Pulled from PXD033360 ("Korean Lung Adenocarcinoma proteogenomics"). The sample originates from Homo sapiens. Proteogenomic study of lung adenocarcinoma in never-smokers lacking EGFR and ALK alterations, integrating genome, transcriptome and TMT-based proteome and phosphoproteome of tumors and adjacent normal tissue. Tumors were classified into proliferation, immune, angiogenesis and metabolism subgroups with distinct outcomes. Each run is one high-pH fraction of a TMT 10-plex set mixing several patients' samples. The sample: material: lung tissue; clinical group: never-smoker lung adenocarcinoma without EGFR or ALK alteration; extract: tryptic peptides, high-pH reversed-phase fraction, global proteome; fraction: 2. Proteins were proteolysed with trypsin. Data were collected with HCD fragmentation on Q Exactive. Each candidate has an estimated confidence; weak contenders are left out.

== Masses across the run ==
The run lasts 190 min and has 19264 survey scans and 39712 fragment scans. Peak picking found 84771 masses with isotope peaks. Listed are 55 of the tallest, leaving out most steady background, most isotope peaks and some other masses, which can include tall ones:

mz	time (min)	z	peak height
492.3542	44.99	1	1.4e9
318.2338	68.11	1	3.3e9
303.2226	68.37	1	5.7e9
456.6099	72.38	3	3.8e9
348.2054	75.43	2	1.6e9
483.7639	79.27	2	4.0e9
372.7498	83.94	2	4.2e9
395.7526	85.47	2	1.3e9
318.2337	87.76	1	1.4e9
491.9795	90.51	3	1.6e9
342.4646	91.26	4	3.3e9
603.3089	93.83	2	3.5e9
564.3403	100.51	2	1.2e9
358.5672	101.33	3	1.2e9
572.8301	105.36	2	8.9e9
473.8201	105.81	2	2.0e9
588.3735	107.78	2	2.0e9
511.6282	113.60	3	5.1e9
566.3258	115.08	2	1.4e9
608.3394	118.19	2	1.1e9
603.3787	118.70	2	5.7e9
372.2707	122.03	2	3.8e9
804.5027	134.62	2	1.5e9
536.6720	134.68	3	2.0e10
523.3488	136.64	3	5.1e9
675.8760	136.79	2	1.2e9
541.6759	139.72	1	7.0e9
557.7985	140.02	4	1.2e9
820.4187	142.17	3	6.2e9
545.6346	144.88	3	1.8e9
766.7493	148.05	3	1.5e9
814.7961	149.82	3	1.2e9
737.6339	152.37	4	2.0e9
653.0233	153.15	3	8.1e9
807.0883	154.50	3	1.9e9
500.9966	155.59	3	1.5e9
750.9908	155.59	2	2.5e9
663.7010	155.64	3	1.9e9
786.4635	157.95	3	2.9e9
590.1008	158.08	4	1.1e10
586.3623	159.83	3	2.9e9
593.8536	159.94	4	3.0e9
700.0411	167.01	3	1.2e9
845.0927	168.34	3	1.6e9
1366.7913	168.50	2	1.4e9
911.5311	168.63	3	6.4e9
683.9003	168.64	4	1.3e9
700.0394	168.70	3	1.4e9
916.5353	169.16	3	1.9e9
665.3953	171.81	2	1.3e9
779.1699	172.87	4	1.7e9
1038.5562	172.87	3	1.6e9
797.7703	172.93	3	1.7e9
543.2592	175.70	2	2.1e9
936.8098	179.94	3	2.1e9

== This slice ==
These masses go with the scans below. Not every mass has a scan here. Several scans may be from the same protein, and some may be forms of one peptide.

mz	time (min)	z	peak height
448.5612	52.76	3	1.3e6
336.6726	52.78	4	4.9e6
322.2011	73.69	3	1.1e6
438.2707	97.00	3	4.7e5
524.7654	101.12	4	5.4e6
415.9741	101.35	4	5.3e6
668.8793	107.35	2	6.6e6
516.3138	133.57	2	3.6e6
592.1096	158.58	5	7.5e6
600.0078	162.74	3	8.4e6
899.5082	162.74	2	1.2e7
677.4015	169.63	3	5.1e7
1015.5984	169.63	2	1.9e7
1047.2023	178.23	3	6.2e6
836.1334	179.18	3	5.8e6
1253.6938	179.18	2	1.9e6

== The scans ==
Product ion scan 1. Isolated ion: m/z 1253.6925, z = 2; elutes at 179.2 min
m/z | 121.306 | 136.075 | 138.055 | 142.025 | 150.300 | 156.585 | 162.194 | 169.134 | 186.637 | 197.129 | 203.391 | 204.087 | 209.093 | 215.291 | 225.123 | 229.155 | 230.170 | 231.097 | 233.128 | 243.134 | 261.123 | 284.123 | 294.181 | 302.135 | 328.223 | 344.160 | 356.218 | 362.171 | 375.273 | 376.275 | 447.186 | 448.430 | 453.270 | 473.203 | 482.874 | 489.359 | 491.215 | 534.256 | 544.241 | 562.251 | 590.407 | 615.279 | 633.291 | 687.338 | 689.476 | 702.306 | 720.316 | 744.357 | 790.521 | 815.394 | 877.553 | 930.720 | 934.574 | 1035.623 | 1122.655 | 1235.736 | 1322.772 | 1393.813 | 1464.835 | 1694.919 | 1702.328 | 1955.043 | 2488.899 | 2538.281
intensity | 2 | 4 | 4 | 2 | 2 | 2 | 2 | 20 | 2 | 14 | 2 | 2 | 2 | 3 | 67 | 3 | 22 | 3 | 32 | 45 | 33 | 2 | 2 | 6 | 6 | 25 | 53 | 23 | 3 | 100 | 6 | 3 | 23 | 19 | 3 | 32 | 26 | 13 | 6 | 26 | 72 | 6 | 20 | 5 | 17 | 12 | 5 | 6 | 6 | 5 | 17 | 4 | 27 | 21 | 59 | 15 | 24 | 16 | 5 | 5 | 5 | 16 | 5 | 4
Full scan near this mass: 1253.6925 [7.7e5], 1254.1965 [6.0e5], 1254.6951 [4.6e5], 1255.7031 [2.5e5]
Annotation:
376.275  y1
489.359  y2
590.407  y3
689.476  y4
790.521  y5
877.553  y6
934.574  y7
1035.623  y8
1122.655  y9
1235.736  y10
1322.772  y11
1393.813  y12
1464.835  y13
1955.043  y17
243.134  b2
356.218  b3
453.270  b4
225.123  b2-H2O
328.223  a3
169.134  int PV-CO
197.129  int PV
231.097  int TE
233.128  int PY-CO
261.123  int PY
284.123  int TEA-H2O
294.181  int PVP
302.135  int TEA
344.160  int PYT-H2O
362.171  int PYT
491.215  int PYTE
562.251  int PYTEA
633.291  int PYTEAA
687.338  int PVPYTE
136.075  immonium Y
230.170  intact tag
Potential peptides:
  (ac)-SLLPVPYTEAASLSTGSTVTIK(tmt): confident
Source protein: Galectin-10 (CLC, Q05315)

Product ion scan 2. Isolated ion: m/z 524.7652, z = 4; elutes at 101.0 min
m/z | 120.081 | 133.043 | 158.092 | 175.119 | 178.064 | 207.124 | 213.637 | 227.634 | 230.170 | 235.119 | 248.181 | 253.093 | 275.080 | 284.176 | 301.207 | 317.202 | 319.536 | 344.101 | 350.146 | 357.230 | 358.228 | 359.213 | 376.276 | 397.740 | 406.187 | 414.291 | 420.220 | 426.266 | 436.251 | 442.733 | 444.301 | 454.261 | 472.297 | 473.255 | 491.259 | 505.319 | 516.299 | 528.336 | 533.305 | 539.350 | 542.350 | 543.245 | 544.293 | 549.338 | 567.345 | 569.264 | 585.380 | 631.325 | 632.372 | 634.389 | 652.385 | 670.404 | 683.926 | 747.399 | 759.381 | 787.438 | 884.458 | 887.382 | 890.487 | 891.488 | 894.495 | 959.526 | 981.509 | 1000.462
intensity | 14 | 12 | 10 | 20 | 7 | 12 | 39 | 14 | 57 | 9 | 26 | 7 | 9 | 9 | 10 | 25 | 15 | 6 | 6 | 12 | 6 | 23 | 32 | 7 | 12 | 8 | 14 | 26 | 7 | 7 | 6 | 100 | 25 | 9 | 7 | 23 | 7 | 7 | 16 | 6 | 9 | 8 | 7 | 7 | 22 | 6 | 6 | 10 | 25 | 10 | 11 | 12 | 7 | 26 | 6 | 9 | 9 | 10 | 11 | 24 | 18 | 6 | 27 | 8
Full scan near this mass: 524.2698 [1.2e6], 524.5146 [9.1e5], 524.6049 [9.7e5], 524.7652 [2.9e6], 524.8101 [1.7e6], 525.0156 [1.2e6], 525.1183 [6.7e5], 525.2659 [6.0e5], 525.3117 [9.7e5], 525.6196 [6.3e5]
Annotation:
175.119  y1
406.187  y3
543.245  y4
887.382  y7
1000.462  y8
569.264  y9^2
359.213  b1
472.297  b2
585.380  b3
787.438  b5
959.526  b7
158.092  y1-NH3
444.301  a2
133.043  immonium C(cam)
230.170  intact tag
Potential peptides:
  (tmt)-ELLSDTAHLNETHC(cam)AR: confident
Source protein: Melanophilin (MLPH, Q9BV36)
Likely also present: (tmt)-SHLLNC(cam)C(cam)PHDVLSGTR, charge 4, m/z 524.51; its peaks: y4 420.220, b2 454.261, y5 533.305, b3 567.345, y6 632.372, y7 747.399, y8 884.458, y9 981.509

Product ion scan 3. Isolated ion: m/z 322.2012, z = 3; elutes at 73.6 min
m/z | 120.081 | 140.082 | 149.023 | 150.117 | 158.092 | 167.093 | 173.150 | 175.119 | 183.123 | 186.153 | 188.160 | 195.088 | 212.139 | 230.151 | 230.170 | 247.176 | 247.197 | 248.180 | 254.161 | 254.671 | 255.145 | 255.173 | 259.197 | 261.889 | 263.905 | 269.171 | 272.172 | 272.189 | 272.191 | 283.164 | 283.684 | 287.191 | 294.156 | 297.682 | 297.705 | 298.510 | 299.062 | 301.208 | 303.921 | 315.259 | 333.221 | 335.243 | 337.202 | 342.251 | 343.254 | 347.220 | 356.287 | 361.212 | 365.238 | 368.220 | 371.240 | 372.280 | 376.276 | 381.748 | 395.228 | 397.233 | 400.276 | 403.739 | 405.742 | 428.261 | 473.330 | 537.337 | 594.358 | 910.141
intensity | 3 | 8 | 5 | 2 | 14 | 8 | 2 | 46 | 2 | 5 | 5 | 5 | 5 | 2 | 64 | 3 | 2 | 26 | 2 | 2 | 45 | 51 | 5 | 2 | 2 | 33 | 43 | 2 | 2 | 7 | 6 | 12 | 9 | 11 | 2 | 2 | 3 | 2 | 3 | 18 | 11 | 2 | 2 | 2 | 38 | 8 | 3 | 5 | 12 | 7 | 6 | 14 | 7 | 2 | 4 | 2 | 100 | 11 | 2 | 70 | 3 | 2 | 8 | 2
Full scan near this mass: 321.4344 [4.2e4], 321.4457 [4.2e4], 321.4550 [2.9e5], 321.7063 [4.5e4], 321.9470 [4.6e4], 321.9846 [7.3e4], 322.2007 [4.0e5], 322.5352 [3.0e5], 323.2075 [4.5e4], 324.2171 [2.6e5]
Annotation:
175.119  y1
272.172  y2
371.240  y3
428.261  y4
283.164  y5^2
343.254  b1
400.276  b2
537.337  b3
269.171  b3^2
594.358  b4
297.682  b4^2
347.220  b5^2
158.092  y1-NH3
254.161  y2-H2O
255.145  y2-NH3
315.259  a1
372.280  a2
167.093  int GH-CO
195.088  int GH
294.156  int HGV
230.170  intact tag
Potential peptides:
  (tmt)-LGHGVPR: confident
Source protein: WW domain-binding protein 11 (WBP11, Q9Y2W2)

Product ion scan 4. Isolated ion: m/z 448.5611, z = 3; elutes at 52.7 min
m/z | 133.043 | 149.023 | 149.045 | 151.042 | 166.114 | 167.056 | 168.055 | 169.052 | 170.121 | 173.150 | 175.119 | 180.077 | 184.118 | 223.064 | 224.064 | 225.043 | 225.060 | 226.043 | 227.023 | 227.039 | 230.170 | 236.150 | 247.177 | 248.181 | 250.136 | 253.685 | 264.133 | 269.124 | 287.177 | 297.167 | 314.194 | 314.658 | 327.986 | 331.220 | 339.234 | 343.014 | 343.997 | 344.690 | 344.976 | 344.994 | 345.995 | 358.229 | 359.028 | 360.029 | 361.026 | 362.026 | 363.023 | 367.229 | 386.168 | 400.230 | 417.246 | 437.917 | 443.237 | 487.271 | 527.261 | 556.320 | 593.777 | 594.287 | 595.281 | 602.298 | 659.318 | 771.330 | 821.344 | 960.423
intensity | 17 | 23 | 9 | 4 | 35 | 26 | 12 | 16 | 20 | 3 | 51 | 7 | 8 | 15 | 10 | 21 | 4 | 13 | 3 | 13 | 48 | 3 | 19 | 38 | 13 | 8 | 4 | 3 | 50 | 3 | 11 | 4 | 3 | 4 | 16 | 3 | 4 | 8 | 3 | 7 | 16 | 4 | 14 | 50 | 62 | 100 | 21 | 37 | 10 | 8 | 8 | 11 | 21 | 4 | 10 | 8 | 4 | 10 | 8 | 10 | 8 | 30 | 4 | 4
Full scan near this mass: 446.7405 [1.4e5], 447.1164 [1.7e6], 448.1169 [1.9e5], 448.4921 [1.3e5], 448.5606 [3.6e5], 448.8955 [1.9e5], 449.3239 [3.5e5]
Annotation:
175.119  y1
331.220  y2
166.114  y2^2
287.177  y4^2
344.690  y5^2
367.229  b1
184.118  b1^2
527.261  b2
264.133  b2^2
771.330  b4
386.168  b4^2
314.194  y2-NH3
443.237  y3-NH3
556.320  y4-NH3
960.423  y7-NH3
339.234  a1
133.043  immonium C(cam)
230.170  intact tag
Potential peptides:
  (tmt)-HC(cam)EDIERR: confident
Source protein: Arf-GAP with coiled-coil, ANK repeat and PH domain-containing protein 2 (ACAP2, Q15057)

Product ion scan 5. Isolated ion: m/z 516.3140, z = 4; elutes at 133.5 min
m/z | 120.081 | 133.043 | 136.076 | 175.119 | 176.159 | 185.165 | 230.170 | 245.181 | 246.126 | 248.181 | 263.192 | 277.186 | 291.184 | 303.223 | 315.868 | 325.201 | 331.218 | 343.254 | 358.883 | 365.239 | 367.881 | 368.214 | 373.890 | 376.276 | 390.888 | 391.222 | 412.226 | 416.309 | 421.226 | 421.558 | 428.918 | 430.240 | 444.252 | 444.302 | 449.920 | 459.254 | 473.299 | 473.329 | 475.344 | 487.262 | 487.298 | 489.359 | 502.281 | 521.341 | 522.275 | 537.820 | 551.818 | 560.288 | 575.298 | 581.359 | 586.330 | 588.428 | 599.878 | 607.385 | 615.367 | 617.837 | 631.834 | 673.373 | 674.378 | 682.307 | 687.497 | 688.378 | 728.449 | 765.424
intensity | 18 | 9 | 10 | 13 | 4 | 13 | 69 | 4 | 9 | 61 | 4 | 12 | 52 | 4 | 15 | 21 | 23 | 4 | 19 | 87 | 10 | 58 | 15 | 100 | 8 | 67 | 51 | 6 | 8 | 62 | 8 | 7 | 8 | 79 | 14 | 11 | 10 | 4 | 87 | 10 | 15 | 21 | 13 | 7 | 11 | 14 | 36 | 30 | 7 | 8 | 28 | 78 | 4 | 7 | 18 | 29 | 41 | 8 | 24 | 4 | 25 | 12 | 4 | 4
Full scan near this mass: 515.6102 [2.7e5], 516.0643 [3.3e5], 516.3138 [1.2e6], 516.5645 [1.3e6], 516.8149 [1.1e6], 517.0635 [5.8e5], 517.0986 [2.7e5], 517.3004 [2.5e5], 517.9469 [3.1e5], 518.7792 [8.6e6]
Annotation: no assignments
Potential peptides: unassigned

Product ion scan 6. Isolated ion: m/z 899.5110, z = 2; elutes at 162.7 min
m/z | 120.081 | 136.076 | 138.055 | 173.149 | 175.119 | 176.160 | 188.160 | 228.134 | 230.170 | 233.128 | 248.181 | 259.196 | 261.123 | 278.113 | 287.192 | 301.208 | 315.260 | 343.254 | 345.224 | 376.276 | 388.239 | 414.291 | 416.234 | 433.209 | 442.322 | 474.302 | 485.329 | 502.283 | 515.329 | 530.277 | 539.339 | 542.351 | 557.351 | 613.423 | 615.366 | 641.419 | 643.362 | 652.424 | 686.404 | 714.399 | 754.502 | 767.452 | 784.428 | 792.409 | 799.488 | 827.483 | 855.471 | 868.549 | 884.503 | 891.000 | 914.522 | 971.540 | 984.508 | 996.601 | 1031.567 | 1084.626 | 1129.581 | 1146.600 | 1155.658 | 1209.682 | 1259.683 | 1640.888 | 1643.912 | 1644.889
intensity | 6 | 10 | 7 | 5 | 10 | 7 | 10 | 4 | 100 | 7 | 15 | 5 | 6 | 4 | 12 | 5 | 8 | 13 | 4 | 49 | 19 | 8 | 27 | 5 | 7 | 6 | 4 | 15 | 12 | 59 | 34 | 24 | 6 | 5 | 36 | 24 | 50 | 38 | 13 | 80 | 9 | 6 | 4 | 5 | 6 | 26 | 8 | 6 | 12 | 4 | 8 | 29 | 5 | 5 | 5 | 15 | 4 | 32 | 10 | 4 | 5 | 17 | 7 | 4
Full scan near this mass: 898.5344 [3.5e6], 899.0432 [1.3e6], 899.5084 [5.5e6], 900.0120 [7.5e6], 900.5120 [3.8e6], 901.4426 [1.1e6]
Annotation:
376.276  y1
539.339  y2
652.424  y3
767.452  y4
914.522  y5
971.540  y6
1084.626  y7
1155.658  y8
287.192  b1
416.234  b2
530.277  b3
643.362  b4
714.399  b5
827.483  b6
884.503  b7
1031.567  b8
1146.600  b9
1259.683  b10
1129.581  b9-NH3
259.196  a1
388.239  a2
502.283  a3
615.366  a4
686.404  a5
799.488  a6
891.000  precursor-NH3^2
228.134  int NL
433.209  int IGFD
120.081  immonium F
136.076  immonium Y
230.170  intact tag
Potential peptides:
  (tmt)-GENLAIGFDIYK(tmt): confident
Source protein: Calpain-5 (CAPN5, O15484)

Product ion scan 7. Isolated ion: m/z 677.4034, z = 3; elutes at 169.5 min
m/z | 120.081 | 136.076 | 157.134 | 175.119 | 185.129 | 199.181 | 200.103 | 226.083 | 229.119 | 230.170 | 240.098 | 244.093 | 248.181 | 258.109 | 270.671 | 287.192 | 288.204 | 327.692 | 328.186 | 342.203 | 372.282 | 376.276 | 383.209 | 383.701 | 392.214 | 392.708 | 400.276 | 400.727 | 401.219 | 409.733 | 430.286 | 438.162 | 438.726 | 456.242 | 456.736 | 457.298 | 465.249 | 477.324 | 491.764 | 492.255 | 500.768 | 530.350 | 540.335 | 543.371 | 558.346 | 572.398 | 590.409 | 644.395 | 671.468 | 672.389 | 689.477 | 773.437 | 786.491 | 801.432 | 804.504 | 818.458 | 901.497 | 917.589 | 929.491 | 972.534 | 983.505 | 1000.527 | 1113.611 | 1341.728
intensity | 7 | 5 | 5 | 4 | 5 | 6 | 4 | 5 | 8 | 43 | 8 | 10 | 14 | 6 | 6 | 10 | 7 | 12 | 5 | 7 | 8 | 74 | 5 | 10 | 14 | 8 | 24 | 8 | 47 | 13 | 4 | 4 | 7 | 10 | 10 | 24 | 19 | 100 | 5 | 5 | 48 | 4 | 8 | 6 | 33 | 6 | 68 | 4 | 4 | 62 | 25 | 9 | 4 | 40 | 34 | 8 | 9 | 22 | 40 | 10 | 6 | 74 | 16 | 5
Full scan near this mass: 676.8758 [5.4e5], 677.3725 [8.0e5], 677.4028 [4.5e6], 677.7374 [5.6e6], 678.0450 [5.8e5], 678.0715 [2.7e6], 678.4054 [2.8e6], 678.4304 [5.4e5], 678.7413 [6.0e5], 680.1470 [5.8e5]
Annotation:
376.276  y1
477.324  y2
590.409  y3
689.477  y4
804.504  y5
917.589  y6
287.192  b1
400.276  b2
457.298  b3
558.346  b4
672.389  b5
801.432  b6
929.491  b7
1000.527  b8
1113.611  b9
1341.728  b11
572.398  y3-H2O
671.468  y4-H2O
786.491  y5-H2O
540.335  b4-H2O
983.505  b8-NH3
372.282  a2
530.350  a4
644.395  a5
773.437  a6
901.497  a7
972.534  a8
157.134  int AI-CO
185.129  int AI
200.103  int QA
226.083  int NE-H2O
229.119  int ID
240.098  int EQ-H2O
244.093  int NE
258.109  int EQ
328.186  int IDV
342.203  int IID
230.170  intact tag
Potential peptides:
  (tmt)-GIGTNEQAIIDVLTK(tmt): confident
Source protein: Annexin A8 (ANXA8, P13928) (or a close relative)

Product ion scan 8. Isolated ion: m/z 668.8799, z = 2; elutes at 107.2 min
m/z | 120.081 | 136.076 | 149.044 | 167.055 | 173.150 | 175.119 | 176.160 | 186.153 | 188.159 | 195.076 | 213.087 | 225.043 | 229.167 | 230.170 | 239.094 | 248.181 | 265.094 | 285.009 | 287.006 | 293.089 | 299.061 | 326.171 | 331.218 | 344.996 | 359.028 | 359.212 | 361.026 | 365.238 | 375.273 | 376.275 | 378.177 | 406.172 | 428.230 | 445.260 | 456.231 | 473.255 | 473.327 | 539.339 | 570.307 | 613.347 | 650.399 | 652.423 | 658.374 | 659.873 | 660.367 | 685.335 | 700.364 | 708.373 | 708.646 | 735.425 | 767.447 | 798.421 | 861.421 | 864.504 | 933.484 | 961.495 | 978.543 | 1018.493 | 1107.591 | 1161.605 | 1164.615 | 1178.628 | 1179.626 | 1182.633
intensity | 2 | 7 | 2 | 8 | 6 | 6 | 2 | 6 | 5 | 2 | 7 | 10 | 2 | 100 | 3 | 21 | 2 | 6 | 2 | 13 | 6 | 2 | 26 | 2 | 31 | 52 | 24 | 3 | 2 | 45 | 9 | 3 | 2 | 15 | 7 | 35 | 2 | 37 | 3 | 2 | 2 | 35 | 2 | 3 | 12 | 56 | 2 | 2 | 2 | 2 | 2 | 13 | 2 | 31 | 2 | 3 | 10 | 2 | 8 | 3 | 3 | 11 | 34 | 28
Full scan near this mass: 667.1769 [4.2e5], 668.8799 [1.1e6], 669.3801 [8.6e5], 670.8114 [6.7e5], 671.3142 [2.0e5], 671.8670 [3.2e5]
Annotation:
376.275  y1
539.339  y2
652.423  y3
767.447  y4
864.504  y5
978.543  y6
359.212  b1
473.255  b2
570.307  b3
685.335  b4
798.421  b5
456.231  b2-NH3
331.218  a1
445.260  a2
659.873  precursor-H2O^2
660.367  precursor-NH3^2
213.087  int PD
326.171  int PDI
136.076  immonium Y
230.170  intact tag
Potential peptides:
  (tmt)-ENPDIYK(tmt): confident
Source protein: WW domain-binding protein 11 (WBP11, Q9Y2W2)

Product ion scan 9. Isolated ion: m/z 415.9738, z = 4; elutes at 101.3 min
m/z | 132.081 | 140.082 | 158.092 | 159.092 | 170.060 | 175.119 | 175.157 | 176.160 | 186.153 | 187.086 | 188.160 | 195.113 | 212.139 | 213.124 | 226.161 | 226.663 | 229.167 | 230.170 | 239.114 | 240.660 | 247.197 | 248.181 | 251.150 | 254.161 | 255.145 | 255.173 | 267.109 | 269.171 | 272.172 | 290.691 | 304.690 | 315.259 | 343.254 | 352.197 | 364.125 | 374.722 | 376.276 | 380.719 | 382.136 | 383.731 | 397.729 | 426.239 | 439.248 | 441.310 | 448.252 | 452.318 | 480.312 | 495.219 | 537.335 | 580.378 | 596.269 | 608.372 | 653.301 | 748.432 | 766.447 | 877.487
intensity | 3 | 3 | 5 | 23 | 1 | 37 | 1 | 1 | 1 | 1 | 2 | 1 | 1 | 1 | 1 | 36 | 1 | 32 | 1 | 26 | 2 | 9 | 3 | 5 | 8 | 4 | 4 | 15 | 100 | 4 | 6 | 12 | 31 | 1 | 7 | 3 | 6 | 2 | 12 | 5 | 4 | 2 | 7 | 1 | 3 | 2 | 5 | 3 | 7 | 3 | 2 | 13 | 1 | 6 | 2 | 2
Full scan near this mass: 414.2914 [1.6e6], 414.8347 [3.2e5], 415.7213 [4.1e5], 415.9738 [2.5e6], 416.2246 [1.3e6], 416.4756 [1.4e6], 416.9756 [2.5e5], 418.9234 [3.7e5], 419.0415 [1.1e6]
Annotation:
175.119  y1
272.172  y2
653.301  y5
343.254  b1
480.312  b2
240.660  b2^2
537.335  b3
269.171  b3^2
608.372  b4
304.690  b4^2
397.729  b5^2
448.252  b6^2
158.092  y1-NH3
254.161  y2-H2O
255.145  y2-NH3
877.487  b6-H2O
439.248  b6-H2O^2
315.259  a1
452.318  a2
580.378  a4
239.114  int HE-CO
251.150  int LH
267.109  int HE
352.197  int TLH
364.125  int HED-H2O
382.136  int HED
495.219  int LHED
159.092  immonium W
230.170  intact tag
Potential peptides:
  (tmt)-LHGAWTLHEDPR: confident
Source protein: Calpain-5 (CAPN5, O15484)

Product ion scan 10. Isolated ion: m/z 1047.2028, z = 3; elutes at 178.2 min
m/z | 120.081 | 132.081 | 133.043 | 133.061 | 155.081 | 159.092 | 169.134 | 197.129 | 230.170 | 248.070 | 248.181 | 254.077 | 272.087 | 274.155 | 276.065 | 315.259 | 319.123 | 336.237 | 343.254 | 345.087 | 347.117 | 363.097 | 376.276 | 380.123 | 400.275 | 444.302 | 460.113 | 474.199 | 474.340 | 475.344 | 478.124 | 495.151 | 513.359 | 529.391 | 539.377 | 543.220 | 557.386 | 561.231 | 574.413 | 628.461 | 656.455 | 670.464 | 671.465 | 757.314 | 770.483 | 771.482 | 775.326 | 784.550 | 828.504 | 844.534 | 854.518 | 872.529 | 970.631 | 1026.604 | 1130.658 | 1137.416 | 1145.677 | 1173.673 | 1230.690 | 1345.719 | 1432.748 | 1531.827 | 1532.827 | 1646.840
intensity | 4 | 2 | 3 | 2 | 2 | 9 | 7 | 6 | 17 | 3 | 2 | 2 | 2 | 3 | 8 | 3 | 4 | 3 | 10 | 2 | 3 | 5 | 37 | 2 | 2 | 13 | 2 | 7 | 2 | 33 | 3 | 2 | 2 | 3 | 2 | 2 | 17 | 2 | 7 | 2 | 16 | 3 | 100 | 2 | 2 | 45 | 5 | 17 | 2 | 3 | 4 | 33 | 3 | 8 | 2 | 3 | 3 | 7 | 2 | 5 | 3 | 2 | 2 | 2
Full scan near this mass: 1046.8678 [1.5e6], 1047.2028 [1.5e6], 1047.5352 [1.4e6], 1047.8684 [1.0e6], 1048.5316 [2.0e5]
Annotation:
376.276  y1
475.344  y2
574.413  y3
671.465  y4
336.237  y4^2
784.550  y5
970.631  y6
1130.658  y7
343.254  b1
444.302  b2
557.386  b3
656.455  b4
771.482  b5
872.529  b6
1026.604  b8
1173.673  b9
1230.690  b10
1345.719  b11
1432.748  b12
1531.827  b13
1646.840  b14
539.377  b3-H2O
854.518  b6-H2O
315.259  a1
529.391  a3
628.461  a4
844.534  a6
1145.677  a9
155.081  int PG
169.134  int PV-CO
197.129  int PV
248.070  int C(cam)S
276.065  int DC(cam)
319.123  int C(cam)W-CO
345.087  int DC(cam)S-H2O
347.117  int C(cam)W
363.097  int DC(cam)S
474.199  int PGFGD
478.124  int DC(cam)SD
561.231  int PGFGDS
120.081  immonium F
133.043  immonium C(cam)
159.092  immonium W
230.170  intact tag
1532.827  b13 13C
Potential peptides:
  (tmt)-LTLVDTPGFGDSVDC(cam)SDC(cam)WLPVVK(tmt) selected as M+1: confident
Source protein: Septin-1 (SEPTIN1, Q8WYJ6)

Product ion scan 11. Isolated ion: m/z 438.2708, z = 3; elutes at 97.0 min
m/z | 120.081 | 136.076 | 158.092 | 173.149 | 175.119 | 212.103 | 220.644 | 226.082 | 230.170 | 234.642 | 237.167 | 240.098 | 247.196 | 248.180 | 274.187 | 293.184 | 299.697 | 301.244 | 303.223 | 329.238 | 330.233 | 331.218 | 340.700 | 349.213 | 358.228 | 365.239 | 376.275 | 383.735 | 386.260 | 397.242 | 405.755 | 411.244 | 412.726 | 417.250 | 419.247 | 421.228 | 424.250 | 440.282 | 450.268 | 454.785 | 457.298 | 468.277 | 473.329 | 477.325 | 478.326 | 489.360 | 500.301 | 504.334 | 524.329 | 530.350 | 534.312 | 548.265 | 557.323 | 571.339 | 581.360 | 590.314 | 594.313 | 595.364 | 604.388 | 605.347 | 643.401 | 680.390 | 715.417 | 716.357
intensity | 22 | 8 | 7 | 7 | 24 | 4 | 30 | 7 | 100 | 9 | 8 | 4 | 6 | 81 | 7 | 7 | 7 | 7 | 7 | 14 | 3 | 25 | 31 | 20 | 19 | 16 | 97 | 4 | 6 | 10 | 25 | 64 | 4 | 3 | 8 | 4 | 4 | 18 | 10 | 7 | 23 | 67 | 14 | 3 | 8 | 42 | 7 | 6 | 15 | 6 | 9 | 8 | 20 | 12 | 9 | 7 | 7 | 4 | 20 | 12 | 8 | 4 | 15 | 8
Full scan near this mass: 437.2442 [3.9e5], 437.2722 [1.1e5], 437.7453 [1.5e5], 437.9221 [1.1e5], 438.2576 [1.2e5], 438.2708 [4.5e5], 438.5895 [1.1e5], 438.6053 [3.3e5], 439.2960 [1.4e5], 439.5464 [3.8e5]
Annotation:
376.275  y1
489.360  y2
604.388  y3
331.218  b1
468.277  b2
234.642  b2^2
581.360  b3
412.726  b5^2
715.417  y4-NH3
450.268  b2-H2O
303.223  a1
440.282  a2
230.170  intact tag
Potential peptides:
  (tmt)-THLQDLK(tmt): confident
Source protein: Septin-1 (SEPTIN1, Q8WYJ6) (or a close relative)

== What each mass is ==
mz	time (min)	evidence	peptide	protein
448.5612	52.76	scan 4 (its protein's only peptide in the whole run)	(tmt)-HC(cam)EDIERR	ACAP2 (rests on one peptide)
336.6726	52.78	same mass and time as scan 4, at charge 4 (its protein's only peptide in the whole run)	(tmt)-HC(cam)EDIERR	ACAP2 (rests on one peptide)
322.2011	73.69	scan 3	(tmt)-LGHGVPR	WBP11
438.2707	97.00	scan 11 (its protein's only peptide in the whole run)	(tmt)-THLQDLK(tmt)	SEPTIN1 (or a close relative) (rests on one peptide)
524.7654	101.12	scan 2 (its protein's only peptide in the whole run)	(tmt)-ELLSDTAHLNETHC(cam)AR	MLPH (rests on one peptide)
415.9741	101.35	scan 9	(tmt)-LHGAWTLHEDPR	CAPN5
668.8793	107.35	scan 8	(tmt)-ENPDIYK(tmt)	WBP11
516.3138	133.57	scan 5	unassigned	-
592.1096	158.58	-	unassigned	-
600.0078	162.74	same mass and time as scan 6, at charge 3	(tmt)-GENLAIGFDIYK(tmt)	CAPN5
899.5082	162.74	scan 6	(tmt)-GENLAIGFDIYK(tmt)	CAPN5
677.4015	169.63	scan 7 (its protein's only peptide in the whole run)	(tmt)-GIGTNEQAIIDVLTK(tmt)	ANXA8 (or a close relative) (rests on one peptide)
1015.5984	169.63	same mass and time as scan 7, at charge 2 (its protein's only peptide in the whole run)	(tmt)-GIGTNEQAIIDVLTK(tmt)	ANXA8 (or a close relative) (rests on one peptide)
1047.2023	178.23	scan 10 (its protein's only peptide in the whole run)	(tmt)-LTLVDTPGFGDSVDC(cam)SDC(cam)WLPVVK(tmt) selected as M+1	SEPTIN1 (rests on one peptide)
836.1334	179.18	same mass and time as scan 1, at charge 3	(ac)-SLLPVPYTEAASLSTGSTVTIK(tmt)	CLC
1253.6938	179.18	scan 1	(ac)-SLLPVPYTEAASLSTGSTVTIK(tmt)	CLC

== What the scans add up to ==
- Scans 3 and 8: 2 peptides of WW domain-binding protein 11 (WBP11, Q9Y2W2). These scans cover residues 99-105 and 186-192 of its 641 residues.
- Scans 6 and 9: 2 peptides of Calpain-5 (CAPN5, O15484). These scans cover residues 359-370 and 419-430 of its 640 residues.
- Scans 10 and 11: 2 peptides of Septin-1 (SEPTIN1, Q8WYJ6). These scans cover residues 90-113 and 277-283 of its 372 residues. 1 of the peptides could also come from a close relative.